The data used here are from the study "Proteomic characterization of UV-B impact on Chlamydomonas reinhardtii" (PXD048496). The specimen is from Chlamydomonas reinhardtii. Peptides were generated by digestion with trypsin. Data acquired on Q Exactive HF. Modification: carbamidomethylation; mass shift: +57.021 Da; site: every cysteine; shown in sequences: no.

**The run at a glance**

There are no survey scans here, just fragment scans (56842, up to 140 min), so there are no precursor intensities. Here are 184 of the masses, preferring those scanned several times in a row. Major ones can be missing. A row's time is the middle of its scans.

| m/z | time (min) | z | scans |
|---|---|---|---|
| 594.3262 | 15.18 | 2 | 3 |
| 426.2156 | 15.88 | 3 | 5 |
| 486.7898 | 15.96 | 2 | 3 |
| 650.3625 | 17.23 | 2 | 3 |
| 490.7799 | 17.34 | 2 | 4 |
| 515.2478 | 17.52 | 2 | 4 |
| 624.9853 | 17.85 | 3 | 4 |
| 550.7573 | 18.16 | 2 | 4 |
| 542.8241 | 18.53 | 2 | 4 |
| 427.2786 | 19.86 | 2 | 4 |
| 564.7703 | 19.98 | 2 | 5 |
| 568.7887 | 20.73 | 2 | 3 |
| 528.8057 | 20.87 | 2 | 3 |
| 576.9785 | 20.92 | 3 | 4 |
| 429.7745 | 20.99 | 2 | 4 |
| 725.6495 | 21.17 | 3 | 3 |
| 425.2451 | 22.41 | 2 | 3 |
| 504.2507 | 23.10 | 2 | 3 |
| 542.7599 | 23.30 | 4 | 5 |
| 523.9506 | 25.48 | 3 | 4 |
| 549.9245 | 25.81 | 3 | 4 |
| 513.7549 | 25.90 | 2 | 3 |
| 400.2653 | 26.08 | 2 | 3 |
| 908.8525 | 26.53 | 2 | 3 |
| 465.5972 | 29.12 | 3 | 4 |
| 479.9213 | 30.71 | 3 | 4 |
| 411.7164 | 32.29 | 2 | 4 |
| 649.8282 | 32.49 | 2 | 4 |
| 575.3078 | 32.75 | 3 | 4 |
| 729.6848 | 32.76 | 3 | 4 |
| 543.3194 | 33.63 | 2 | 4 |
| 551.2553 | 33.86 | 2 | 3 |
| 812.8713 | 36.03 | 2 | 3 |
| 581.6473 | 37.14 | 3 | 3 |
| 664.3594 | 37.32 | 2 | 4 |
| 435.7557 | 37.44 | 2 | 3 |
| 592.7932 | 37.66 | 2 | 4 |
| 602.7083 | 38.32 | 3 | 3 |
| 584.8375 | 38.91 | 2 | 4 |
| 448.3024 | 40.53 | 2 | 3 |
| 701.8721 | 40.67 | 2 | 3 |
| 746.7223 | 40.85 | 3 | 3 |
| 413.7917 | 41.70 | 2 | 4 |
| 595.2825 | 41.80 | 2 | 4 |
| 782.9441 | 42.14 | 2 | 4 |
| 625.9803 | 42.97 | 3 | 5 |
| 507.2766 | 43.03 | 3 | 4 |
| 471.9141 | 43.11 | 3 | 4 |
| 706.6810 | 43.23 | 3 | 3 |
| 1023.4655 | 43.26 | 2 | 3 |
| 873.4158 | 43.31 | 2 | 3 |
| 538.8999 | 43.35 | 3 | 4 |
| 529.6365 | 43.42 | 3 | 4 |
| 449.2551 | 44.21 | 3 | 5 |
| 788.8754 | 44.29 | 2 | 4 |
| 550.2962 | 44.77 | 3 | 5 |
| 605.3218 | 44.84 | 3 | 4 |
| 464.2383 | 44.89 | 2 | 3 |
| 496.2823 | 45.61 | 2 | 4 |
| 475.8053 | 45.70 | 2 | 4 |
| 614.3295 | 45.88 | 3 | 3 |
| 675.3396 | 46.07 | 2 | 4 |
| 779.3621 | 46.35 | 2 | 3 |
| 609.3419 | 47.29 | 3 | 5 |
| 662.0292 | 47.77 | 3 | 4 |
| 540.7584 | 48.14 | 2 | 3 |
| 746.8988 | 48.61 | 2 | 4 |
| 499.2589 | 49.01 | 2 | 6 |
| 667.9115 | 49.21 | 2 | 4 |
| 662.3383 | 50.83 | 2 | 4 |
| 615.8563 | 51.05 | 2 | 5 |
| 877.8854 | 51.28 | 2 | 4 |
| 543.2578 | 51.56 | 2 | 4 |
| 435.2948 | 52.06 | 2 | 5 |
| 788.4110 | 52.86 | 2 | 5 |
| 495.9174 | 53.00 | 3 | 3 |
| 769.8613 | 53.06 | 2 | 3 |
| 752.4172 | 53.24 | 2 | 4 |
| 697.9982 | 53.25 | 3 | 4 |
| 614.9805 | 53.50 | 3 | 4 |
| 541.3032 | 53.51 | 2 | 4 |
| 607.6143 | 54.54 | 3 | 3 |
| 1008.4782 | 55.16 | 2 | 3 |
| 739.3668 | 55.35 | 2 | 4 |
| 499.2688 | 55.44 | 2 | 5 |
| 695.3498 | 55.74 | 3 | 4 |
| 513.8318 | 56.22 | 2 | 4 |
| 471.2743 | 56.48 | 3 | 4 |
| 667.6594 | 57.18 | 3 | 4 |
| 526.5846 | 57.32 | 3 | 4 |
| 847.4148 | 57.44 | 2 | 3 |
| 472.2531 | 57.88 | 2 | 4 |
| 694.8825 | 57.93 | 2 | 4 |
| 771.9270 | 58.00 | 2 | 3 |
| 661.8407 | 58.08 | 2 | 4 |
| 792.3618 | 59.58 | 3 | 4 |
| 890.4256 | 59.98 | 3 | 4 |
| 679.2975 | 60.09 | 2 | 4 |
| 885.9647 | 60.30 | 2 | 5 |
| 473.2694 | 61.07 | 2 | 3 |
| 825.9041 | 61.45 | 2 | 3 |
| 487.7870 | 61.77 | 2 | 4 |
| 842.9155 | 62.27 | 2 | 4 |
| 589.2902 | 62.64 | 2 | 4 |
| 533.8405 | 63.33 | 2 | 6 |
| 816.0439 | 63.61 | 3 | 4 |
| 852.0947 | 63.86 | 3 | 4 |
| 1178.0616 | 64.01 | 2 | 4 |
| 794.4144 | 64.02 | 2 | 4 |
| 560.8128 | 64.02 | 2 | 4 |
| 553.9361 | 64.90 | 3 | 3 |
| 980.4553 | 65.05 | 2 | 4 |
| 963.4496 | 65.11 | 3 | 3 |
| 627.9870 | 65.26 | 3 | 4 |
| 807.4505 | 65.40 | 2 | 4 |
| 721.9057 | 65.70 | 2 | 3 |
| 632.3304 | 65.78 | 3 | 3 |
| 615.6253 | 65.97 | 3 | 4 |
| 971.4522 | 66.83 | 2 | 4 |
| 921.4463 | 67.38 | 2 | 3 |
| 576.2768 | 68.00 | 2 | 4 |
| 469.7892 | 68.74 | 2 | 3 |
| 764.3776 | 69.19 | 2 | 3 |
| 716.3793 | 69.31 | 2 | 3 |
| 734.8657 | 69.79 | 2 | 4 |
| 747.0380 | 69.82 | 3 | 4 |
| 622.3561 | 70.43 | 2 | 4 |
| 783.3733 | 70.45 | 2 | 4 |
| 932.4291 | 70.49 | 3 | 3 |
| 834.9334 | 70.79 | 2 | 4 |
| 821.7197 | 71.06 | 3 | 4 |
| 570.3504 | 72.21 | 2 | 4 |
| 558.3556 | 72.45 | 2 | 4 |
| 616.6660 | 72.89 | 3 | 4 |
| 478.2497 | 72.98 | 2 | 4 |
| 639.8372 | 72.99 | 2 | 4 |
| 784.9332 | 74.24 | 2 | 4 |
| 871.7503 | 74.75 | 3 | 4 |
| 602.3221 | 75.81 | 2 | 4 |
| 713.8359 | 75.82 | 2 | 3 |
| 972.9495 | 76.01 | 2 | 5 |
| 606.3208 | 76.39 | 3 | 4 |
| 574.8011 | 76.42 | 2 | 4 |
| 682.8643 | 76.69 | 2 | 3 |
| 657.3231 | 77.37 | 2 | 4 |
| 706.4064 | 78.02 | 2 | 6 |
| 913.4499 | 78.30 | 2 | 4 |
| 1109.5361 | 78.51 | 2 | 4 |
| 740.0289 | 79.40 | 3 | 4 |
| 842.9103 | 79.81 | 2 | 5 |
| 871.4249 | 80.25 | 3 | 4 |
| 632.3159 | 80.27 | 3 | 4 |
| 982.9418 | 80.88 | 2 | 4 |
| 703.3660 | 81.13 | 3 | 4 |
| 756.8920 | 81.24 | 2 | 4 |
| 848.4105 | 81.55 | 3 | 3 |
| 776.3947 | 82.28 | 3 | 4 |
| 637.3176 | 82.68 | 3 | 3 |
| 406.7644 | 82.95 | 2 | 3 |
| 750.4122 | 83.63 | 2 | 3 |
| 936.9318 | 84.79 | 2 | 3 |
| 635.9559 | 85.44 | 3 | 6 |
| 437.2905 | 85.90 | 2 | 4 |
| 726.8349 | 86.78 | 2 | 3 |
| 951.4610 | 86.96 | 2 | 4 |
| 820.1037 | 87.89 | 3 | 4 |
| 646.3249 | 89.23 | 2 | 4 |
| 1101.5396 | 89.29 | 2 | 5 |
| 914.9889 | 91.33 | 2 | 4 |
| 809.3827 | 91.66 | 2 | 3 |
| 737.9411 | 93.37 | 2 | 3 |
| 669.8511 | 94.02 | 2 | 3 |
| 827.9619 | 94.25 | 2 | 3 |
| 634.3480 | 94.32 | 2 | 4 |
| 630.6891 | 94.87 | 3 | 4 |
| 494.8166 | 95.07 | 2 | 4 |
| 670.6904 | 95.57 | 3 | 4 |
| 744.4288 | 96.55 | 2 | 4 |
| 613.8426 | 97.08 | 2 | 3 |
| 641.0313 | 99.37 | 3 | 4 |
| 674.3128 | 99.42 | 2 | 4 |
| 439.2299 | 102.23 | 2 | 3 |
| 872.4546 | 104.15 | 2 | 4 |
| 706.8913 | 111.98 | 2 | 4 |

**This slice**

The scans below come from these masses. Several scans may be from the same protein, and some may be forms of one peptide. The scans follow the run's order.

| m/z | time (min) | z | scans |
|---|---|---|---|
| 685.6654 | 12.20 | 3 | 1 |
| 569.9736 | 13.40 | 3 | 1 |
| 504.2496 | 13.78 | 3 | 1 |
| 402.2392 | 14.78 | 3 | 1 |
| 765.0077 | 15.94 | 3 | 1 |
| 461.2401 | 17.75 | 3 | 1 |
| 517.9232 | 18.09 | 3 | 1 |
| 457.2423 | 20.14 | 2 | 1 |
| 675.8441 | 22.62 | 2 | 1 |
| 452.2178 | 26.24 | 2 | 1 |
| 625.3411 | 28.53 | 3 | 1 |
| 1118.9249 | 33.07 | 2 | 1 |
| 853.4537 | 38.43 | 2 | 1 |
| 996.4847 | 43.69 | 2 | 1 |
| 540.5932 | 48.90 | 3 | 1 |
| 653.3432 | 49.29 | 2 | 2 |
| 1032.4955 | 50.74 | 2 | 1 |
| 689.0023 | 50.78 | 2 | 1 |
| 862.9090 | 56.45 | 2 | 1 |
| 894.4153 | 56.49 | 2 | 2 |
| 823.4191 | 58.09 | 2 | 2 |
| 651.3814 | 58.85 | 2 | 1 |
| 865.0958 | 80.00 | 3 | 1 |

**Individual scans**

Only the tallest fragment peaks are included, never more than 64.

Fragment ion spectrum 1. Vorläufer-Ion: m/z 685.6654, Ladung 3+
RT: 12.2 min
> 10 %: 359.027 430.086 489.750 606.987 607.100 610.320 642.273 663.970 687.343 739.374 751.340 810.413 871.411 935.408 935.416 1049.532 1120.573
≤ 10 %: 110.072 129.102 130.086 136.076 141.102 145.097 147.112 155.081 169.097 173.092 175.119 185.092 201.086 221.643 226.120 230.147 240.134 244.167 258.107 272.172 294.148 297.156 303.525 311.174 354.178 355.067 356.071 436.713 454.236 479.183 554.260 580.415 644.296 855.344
Shortlist:
1. KGAGPQAEAPAAAPSGADVDM[+15.9949]K (firm)
Source protein: Ubiquitin carboxyl-terminal hydrolase (CHLRE_17g726050v5, A0A2K3CQM1)
Matched peaks:
147.112	y1
294.148	y2
751.340	y7
935.416	y9
871.411	y18^2
739.374	b8
810.413	b9
454.236	b10^2
489.750	b11^2
1049.532	b12
1120.573	b13
129.102	y1-H2O
130.086	y1-NH3
169.097	b2-NH3
240.134	b3-NH3
297.156	b4-NH3
155.081	int GP
173.092	int AE-CO
185.092	int PS
201.086	int AE
226.120	int PQ
311.174	int APAA
354.178	int AGPQ

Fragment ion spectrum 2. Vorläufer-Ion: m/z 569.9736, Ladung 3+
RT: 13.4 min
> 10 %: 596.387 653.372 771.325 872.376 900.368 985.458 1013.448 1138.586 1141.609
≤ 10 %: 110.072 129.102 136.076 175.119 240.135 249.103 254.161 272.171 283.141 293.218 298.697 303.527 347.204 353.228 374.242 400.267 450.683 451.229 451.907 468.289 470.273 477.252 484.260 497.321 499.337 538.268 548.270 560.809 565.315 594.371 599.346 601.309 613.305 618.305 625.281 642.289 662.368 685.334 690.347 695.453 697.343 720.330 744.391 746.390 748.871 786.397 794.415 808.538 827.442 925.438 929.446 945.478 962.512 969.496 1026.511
Shortlist:
1. RPGTDDEEIVPVRPK (firm)
Source protein: Glycerol-3-phosphate dehydrogenase [NAD(+)] (CHLRE_10g421700v5, A0A2K3D977)
Matched peaks:
400.267	y3
499.337	y4
596.387	y5
298.697	y5^2
695.453	y6
808.538	y7
254.161	b2
642.289	b6
771.325	b7
900.368	b8
450.683	b8^2
1013.448	b9
129.102	y1-H2O
872.376	a8
985.458	a9
353.228	int PVR

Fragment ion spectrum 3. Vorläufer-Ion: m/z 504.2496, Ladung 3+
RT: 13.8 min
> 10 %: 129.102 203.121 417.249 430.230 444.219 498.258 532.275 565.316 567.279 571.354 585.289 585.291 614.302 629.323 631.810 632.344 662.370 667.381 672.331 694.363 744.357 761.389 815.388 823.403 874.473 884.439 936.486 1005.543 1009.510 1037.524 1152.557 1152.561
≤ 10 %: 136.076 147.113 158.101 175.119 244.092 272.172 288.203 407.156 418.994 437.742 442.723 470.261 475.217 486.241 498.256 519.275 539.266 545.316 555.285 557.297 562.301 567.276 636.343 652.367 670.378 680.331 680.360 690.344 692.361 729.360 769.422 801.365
Shortlist:
1. MVQDYIESQNRK (firm)
Source protein: Uncharacterized protein (CHLRE_12g556250v5, A8IYS5)
Matched peaks:
147.113	y1
417.249	y3
545.316	y4
632.344	y5
761.389	y6
874.473	y7
437.742	y7^2
1037.524	y8
519.275	y8^2
1152.561	y9
690.344	y11^2
129.102	y1-H2O
744.357	y6-NH3
631.810	y10-H2O^2
203.121	a2
407.156	int QDY
486.241	int SQNR
136.076	Imm-Y
Looks chimeric with: EAKPFIEEGVHPR (3+, m/z 503.60): y1 175.119, y2 272.172, y5 565.316, y6 694.363, y7 823.403, y8 936.486

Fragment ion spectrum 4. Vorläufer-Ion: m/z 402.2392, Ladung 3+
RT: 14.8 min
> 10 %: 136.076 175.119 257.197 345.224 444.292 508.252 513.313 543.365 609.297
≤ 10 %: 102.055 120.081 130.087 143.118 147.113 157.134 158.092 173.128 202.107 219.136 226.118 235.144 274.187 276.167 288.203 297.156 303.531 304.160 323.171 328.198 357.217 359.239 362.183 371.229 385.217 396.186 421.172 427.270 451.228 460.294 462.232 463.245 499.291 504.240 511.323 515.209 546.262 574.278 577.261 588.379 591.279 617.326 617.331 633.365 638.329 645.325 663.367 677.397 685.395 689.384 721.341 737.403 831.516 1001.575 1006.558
Shortlist:
1. LKEQYVVAVR (firm)
Source protein: MPN domain-containing protein (CHLRE_01g016050v5, A0A2K3E5Q8)
Matched peaks:
175.119	y1
274.187	y2
345.224	y3
444.292	y4
543.365	y5
371.229	b3
499.291	b4
158.092	y1-NH3
328.198	y3-NH3
427.270	y4-NH3
645.325	b5-NH3
421.172	int EQY
102.055	Imm-E
136.076	Imm-Y

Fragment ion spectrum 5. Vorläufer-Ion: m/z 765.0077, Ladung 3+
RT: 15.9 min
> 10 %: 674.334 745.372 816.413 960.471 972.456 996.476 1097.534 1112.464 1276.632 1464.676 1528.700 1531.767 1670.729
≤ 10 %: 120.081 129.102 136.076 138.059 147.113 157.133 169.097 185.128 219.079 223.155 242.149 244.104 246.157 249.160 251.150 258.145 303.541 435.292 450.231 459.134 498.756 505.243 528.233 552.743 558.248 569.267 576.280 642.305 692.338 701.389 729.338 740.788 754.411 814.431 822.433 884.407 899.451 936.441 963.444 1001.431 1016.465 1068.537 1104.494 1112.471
Shortlist:
1. YLNNHSGPNDFAM[+15.9949]AAPATEEK (good)
Source protein: Uncharacterized protein (CHLRE_12g556250v5, A8IYS5)
Matched peaks:
147.113	y1
674.334	y6
745.372	y7
816.413	y8
963.444	y9
505.243	b4
642.305	b5
729.338	b6
1112.471	b10
129.102	y1-H2O
258.145	y2-H2O
899.451	y9-CH4SO
1016.465	y10-H2O
249.160	a2
528.233	int PATEE
120.081	Imm-F
136.076	Imm-Y

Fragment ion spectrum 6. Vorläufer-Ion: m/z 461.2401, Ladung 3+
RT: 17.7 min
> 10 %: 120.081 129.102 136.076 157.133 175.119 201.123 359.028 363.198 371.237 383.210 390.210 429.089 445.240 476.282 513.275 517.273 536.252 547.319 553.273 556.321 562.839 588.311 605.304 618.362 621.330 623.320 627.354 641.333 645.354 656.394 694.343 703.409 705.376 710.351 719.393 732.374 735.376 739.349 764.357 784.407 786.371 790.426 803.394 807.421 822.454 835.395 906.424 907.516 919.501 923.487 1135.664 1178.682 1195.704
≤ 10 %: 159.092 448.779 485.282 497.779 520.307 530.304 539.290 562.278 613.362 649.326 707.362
Shortlist:
1. YRESLDAALSTR (firm)
Source protein: U3 small nucleolar RNA-associated protein 15 C-terminal domain-containing protein (CHLRE_03g196850v5, A0A2K3DYQ4)
Matched peaks:
175.119	y1
363.198	y3
476.282	y4
547.319	y5
618.362	y6
649.326	b5
764.357	b6
835.395	b7
906.424	b8
136.076	Imm-Y
Looks chimeric with: NRIEQWYQSR (3+, m/z 460.57): y3 390.210, b4 513.275, y4 553.273, b5 641.333, y5 739.349

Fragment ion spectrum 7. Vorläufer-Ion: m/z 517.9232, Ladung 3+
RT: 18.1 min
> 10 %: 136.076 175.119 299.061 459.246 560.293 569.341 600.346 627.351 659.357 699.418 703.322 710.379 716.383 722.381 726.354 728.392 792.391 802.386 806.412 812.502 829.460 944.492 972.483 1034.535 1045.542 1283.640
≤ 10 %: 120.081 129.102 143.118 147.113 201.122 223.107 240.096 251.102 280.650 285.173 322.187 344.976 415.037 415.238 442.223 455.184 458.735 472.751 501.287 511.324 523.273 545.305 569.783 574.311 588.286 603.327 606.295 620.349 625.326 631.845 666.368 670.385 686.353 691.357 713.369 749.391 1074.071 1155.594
Shortlist:
1. YSQQTDLGVTHFR (firm)
Source protein: MPN domain-containing protein (CHLRE_01g016050v5, A0A2K3E5Q8)
Matched peaks:
175.119	y1
322.187	y2
459.246	y3
560.293	y4
280.650	y4^2
659.357	y5
716.383	y6
829.460	y7
415.238	y7^2
944.492	y8
472.751	y8^2
1045.542	y9
523.273	y9^2
251.102	b2
442.223	y3-NH3
1155.594	y10-H2O
1283.640	y11-H2O
223.107	a2
201.122	int VT
120.081	Imm-F
136.076	Imm-Y

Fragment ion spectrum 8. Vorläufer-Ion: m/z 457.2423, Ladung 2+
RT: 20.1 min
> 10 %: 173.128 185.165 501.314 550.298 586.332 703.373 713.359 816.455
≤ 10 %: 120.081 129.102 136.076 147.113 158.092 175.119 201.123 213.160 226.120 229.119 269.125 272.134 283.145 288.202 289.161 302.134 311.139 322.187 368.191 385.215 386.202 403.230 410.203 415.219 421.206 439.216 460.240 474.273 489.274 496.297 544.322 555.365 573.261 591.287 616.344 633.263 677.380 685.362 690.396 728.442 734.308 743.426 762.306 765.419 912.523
Shortlist:
1. TVYFVER (firm)
Source protein: Protein TIC 20 (CHLRE_08g379650v5, A8IZ79)
Matched peaks:
175.119	y1
403.230	y3
550.298	y4
713.359	y5
201.123	b2
158.092	y1-NH3
385.215	y3-H2O
386.202	y3-NH3
173.128	a2
120.081	Imm-F
136.076	Imm-Y

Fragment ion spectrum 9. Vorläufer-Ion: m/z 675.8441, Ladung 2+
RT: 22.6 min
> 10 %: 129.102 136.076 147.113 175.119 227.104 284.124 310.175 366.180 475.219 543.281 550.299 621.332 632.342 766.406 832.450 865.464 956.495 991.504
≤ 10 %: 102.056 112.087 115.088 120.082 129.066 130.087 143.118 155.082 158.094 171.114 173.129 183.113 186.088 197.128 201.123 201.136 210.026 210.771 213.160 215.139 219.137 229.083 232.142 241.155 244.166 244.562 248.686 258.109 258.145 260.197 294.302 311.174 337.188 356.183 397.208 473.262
Shortlist: unassigned

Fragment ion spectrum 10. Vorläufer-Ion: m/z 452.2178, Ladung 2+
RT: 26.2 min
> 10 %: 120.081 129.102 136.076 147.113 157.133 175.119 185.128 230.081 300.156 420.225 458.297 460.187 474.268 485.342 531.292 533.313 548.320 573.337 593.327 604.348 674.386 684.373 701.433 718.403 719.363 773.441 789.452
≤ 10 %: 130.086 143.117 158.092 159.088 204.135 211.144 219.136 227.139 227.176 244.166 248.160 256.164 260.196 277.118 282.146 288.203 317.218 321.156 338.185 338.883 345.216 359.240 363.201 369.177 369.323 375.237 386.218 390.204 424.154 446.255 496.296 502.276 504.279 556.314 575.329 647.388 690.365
Shortlist:
1. YM[+15.9949]FELGK (good)
Source protein: Uncharacterized protein (CHLRE_12g556250v5, A8IYS5)
Matched peaks:
147.113	y1
204.135	y2
317.218	y3
446.255	y4
593.327	y5
129.102	y1-H2O
130.086	y1-NH3
120.081	Imm-F
136.076	Imm-Y

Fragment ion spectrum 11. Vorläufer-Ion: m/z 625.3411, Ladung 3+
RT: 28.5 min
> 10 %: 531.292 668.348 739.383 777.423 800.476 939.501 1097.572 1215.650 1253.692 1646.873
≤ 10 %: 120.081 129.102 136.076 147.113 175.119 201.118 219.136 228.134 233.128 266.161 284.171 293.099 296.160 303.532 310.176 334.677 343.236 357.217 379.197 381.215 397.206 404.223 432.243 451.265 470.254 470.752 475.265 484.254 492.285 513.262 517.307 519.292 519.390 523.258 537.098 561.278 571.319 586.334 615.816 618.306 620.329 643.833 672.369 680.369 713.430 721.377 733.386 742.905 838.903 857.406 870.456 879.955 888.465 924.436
Shortlist:
1. VQFQRPAVGNPYLTQR (firm)
Source protein: glutamine--fructose-6-phosphate transaminase (isomerizing) (CHLRE_08g375500v5, A0A2K3DHP2)
Matched peaks:
175.119	y1
404.223	y3
517.307	y4
680.369	y5
777.423	y6
1215.650	y11
1646.873	y14
228.134	b2
1097.572	b10
739.383	b6-NH3
120.081	Imm-F
136.076	Imm-Y

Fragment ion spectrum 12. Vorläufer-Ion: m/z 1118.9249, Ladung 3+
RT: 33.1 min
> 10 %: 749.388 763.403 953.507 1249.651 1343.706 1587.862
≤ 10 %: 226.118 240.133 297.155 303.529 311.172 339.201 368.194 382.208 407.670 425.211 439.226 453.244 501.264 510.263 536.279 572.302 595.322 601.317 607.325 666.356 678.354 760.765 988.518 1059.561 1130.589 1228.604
Shortlist:
1. APAGAAAPAAPAAAAAAAPQAQPAAVPQAPAAAAAPAADK (good)
Source protein: GBF-interacting protein 1 N-terminal domain-containing protein (CHLRE_09g397549v5, A0A2K3DEQ6)
Matched peaks:
501.264	y5
572.302	y6
953.507	y11
1249.651	y14
1587.862	y18
240.133	b3
297.155	b4
368.194	b5
439.226	b6
510.263	b7
607.325	b8
678.354	b9
749.388	b10
988.518	b13
1059.561	b14
1130.589	b15
1343.706	b18
666.356	y15-NH3^2
226.118	int PQ
311.172	int AAAP
339.201	int PAAV
382.208	int PAAAA
425.211	int PQAQ
453.244	int PAAAAA
536.279	int PQAPAA

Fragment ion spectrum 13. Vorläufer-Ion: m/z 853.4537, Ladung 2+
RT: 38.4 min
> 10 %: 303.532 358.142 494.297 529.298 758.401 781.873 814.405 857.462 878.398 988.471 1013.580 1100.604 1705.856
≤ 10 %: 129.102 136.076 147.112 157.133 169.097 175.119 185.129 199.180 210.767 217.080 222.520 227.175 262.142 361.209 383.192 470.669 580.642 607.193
Shortlist:
1. LLDTYSGVVGTAPAVDK (firm)
Source protein: U3 small nucleolar RNA-associated protein 15 C-terminal domain-containing protein (CHLRE_03g196850v5, A0A2K3DYQ4)
Matched peaks:
147.112	y1
262.142	y2
361.209	y3
529.298	y5
758.401	y8
857.462	y9
1013.580	y11
1100.604	y12
227.175	b2
129.102	y1-H2O
199.180	a2
383.192	int PAVD
136.076	Imm-Y

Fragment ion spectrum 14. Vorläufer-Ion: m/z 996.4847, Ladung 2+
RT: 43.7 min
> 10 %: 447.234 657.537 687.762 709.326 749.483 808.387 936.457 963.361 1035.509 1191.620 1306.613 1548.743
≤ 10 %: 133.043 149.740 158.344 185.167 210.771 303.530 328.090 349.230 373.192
Shortlist:
1. LVCAGGQDGVVQVFDANSR (firm)
Source protein: U3 small nucleolar RNA-associated protein 15 C-terminal domain-containing protein (CHLRE_03g196850v5, A0A2K3DYQ4)
Matched peaks:
447.234	y4
709.326	y6
808.387	y7
936.457	y8
1035.509	y9
1191.620	y11
1306.613	y12
1548.743	y15
373.192	b3
185.167	a2
133.043	Imm-C(cam)

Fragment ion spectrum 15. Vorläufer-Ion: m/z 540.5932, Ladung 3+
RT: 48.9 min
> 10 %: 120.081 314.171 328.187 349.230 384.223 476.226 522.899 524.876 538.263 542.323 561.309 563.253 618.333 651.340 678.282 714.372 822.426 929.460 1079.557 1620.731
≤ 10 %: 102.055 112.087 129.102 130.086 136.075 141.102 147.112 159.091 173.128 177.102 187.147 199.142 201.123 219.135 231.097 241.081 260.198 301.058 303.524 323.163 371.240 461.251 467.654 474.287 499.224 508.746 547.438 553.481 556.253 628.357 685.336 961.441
Shortlist:
1. RLTLDDLDDSWDR (good)
Source protein: MPN domain-containing protein (CHLRE_01g016050v5, A0A2K3E5Q8)
Matched peaks:
476.226	y3
563.253	y4
678.282	y5
371.240	b3
714.372	b6
112.087	Imm-R-NH3
159.091	Imm-W

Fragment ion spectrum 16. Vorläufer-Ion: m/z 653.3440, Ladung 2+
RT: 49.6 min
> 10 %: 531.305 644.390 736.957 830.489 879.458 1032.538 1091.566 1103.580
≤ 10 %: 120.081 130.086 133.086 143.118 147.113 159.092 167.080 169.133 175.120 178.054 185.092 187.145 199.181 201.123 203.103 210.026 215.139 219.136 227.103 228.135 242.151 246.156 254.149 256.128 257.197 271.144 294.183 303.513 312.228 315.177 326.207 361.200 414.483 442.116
Shortlist:
1. TTASDSVLAVWR (firm)
Source protein: Glycerol-3-phosphate dehydrogenase [NAD(+)] (CHLRE_10g421700v5, A0A2K3D977)
Matched peaks:
175.120	y1
361.200	y2
531.305	y4
644.390	y5
830.489	y7
1032.538	y9
1103.580	y10
203.103	b2
185.092	b2-H2O
256.128	b3-H2O
159.092	Imm-W

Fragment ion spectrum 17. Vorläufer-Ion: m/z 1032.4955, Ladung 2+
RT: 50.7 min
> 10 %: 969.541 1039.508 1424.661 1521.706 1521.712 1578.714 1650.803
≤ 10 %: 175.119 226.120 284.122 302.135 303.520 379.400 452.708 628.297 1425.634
Shortlist:
1. ATEIAGPPQCPNEFLTYR (good)
Source protein: MPN domain-containing protein (CHLRE_01g016050v5, A0A2K3E5Q8)
Matched peaks:
175.119	y1
1039.508	y8
1424.661	y11
1521.712	y12
1578.714	y13
302.135	b3
284.122	b3-H2O
226.120	int PQ

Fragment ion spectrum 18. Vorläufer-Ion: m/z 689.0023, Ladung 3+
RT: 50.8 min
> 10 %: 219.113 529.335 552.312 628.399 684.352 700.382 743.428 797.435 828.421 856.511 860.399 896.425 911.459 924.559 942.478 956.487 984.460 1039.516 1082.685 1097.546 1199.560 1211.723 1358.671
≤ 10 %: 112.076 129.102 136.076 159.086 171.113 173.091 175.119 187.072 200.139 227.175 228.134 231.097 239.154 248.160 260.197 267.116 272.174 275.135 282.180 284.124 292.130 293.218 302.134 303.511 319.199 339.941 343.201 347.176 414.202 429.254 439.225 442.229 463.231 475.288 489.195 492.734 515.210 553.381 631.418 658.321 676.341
Shortlist:
1. ATEIAGPPQCPNEFLTYR picked at isotope +1 (firm)
Source protein: MPN domain-containing protein (CHLRE_01g016050v5, A0A2K3E5Q8)
Matched peaks:
175.119	y1
439.225	y3
552.312	y4
828.421	y6
1039.516	y8
173.091	b2
302.134	b3
284.124	b3-H2O
136.076	Imm-Y

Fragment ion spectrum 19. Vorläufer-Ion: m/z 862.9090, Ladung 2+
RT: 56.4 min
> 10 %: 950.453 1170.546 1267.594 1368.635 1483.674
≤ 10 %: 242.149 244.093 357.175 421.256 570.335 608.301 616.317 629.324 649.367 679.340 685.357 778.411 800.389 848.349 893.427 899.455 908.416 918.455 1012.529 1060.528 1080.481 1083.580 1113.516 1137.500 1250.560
Shortlist:
1. IQDTPGYGDELDVFR (firm)
Source protein: Uncharacterized protein (CHLRE_12g556250v5, A8IYS5)
Matched peaks:
421.256	y3
649.367	y5
778.411	y6
893.427	y7
950.453	y8
1113.516	y9
1170.546	y10
1267.594	y11
1368.635	y12
1483.674	y13
242.149	b2
357.175	b3
1250.560	y11-NH3
244.093	int QD
Looks chimeric with: AAGAYGCTISGAGPTAVAIVDDPAVGAR (3+, m/z 863.43): y6 570.335, y7 685.357, y8 800.389, y9 899.455, b12 1080.481, y11 1083.580, b13 1137.500

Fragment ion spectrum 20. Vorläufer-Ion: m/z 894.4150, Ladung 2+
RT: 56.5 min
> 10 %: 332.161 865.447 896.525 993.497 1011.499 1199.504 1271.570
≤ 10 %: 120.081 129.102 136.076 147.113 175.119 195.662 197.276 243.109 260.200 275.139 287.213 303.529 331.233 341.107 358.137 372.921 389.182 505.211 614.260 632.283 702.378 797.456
Shortlist:
1. [+27.9949]-VFGGQDYGAYNQEALK (good)
Source protein: GBF-interacting protein 1 N-terminal domain-containing protein (CHLRE_09g397549v5, A0A2K3DEQ6)
Matched peaks:
147.113	y1
260.200	y2
331.233	y3
702.378	y6
865.447	y7
993.497	y9
275.139	b2
332.161	b3
389.182	b4
129.102	y1-H2O
614.260	b6-H2O
243.109	int NQ
358.137	int GGQD
120.081	Imm-F
136.076	Imm-Y

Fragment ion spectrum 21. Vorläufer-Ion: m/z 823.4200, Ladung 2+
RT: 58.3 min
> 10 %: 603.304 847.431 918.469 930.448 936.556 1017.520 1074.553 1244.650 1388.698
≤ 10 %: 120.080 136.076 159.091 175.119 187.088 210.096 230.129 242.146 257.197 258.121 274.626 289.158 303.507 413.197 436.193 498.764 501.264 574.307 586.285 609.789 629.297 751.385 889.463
Shortlist:
1. AWGSGLGVAPFPETTR (firm)
Source protein: 4-hydroxy-3-methylbut-2-en-1-yl diphosphate synthase (ferredoxin), chloroplastic (HDS, Q4VKB7)
Matched peaks:
175.119	y1
603.304	y5
847.431	y7
918.469	y8
1017.520	y9
1074.553	y10
1244.650	y12
1388.698	y14
258.121	b2
629.297	b7
586.285	y5-NH3
230.129	a2
120.080	Imm-F
159.091	Imm-W

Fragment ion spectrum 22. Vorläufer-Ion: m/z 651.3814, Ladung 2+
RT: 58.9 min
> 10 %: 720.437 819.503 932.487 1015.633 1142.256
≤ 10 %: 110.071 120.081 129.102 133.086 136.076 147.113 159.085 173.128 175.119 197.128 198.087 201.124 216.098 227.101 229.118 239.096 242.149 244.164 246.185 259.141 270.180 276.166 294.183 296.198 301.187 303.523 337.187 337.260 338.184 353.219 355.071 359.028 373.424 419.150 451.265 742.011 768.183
Shortlist:
1. GTGAPVVGVLLYR (firm)
Source protein: magnesium chelatase (CHLRE_11g477625v5, A0A2K3D8F4)
Matched peaks:
175.119	y1
338.184	y2
451.265	y3
720.437	y6
819.503	y7
1015.633	y9
216.098	b3
198.087	b3-H2O
197.128	int PV
270.180	int GVL
296.198	int PVV
353.219	int PVVG
136.076	Imm-Y

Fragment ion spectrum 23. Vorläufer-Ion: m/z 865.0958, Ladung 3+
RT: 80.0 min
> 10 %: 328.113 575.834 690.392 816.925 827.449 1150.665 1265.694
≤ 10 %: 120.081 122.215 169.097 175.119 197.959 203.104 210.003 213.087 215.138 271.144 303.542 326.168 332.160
Shortlist:
1. TEDPDLPAYYYDPLIHPIAAYR (tentative)
Source protein: MPN domain-containing protein (CHLRE_01g016050v5, A0A2K3E5Q8), if the peptide is right
Matched peaks:
175.119	y1
690.392	y6
827.449	y7
1150.665	y10
575.834	y10^2
1265.694	y11
213.087	b2-H2O
328.113	b3-H2O
203.104	a2
169.097	int PA
326.168	int PDL
332.160	int PAY

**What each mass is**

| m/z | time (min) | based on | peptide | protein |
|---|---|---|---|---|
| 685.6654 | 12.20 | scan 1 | KGAGPQAEAPAAAPSGADVDM[+15.9949]K | Ubiquitin carboxyl-terminal hydrolase (A0A2K3CQM1) |
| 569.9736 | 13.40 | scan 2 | RPGTDDEEIVPVRPK | Glycerol-3-phosphate dehydrogenase [NAD(+)] (A0A2K3D977) |
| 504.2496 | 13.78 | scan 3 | MVQDYIESQNRK | Uncharacterized protein (A8IYS5) |
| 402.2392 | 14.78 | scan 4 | LKEQYVVAVR | MPN domain-containing protein (A0A2K3E5Q8) |
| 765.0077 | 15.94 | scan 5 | YLNNHSGPNDFAM[+15.9949]AAPATEEK | Uncharacterized protein (A8IYS5) |
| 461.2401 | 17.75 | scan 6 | YRESLDAALSTR | U3 small nucleolar RNA-associated protein 15 C-terminal domain-containing protein (A0A2K3DYQ4) |
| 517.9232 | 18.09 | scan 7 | YSQQTDLGVTHFR | MPN domain-containing protein (A0A2K3E5Q8) |
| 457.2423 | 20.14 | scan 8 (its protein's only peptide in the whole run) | TVYFVER | Protein TIC 20 (A8IZ79) (rests on one peptide) |
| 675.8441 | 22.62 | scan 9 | unassigned | - |
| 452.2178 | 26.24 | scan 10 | YM[+15.9949]FELGK | Uncharacterized protein (A8IYS5) |
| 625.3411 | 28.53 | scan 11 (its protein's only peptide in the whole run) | VQFQRPAVGNPYLTQR | glutamine--fructose-6-phosphate transaminase (isomerizing) (A0A2K3DHP2) (rests on one peptide) |
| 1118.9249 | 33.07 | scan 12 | APAGAAAPAAPAAAAAAAPQAQPAAVPQAPAAAAAPAADK | GBF-interacting protein 1 N-terminal domain-containing protein (A0A2K3DEQ6) |
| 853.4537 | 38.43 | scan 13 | LLDTYSGVVGTAPAVDK | U3 small nucleolar RNA-associated protein 15 C-terminal domain-containing protein (A0A2K3DYQ4) |
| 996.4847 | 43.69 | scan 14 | LVCAGGQDGVVQVFDANSR | U3 small nucleolar RNA-associated protein 15 C-terminal domain-containing protein (A0A2K3DYQ4) |
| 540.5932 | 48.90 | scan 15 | RLTLDDLDDSWDR | MPN domain-containing protein (A0A2K3E5Q8) |
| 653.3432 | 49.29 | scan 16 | TTASDSVLAVWR | Glycerol-3-phosphate dehydrogenase [NAD(+)] (A0A2K3D977) |
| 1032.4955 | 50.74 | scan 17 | ATEIAGPPQCPNEFLTYR | MPN domain-containing protein (A0A2K3E5Q8) |
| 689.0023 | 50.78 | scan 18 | ATEIAGPPQCPNEFLTYR picked at isotope +1 | MPN domain-containing protein (A0A2K3E5Q8) |
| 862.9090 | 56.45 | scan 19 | IQDTPGYGDELDVFR | Uncharacterized protein (A8IYS5) |
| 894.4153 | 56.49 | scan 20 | [+27.9949]-VFGGQDYGAYNQEALK | GBF-interacting protein 1 N-terminal domain-containing protein (A0A2K3DEQ6) |
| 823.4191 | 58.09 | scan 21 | AWGSGLGVAPFPETTR | HDS |
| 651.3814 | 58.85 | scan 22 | GTGAPVVGVLLYR | magnesium chelatase (A0A2K3D8F4) |
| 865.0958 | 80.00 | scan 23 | TEDPDLPAYYYDPLIHPIAAYR (uncertain) | MPN domain-containing protein (A0A2K3E5Q8), if the peptide is right |

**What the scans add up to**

- Scans 2 and 16: 2 peptides of Glycerol-3-phosphate dehydrogenase [NAD(+)] (CHLRE_10g421700v5, A0A2K3D977). These scans cover residues 85-96 and 675-689 of its 705 residues.
- Scans 3, 5, 10 and 19: 4 peptides of Uncharacterized protein (CHLRE_12g556250v5, A8IYS5). These scans cover residues 40-60, 177-191, 195-206 and 247-253 of its 481 residues.
- Scans 4, 7, 15, 17 and 18: 4 peptides of MPN domain-containing protein (CHLRE_01g016050v5, A0A2K3E5Q8). These scans cover residues 910-919, 1122-1139, 1406-1418 and 1466-1478 of its 2398 residues. Scan 23 may belong here too.
- Scans 6, 13 and 14: 3 peptides of U3 small nucleolar RNA-associated protein 15 C-terminal domain-containing protein (CHLRE_03g196850v5, A0A2K3DYQ4). These scans cover residues 99-117, 401-412 and 469-485 of its 524 residues.
- Scans 12 and 20: 2 peptides of GBF-interacting protein 1 N-terminal domain-containing protein (CHLRE_09g397549v5, A0A2K3DEQ6). These scans cover residues 316-355 and 555-570 of its 970 residues.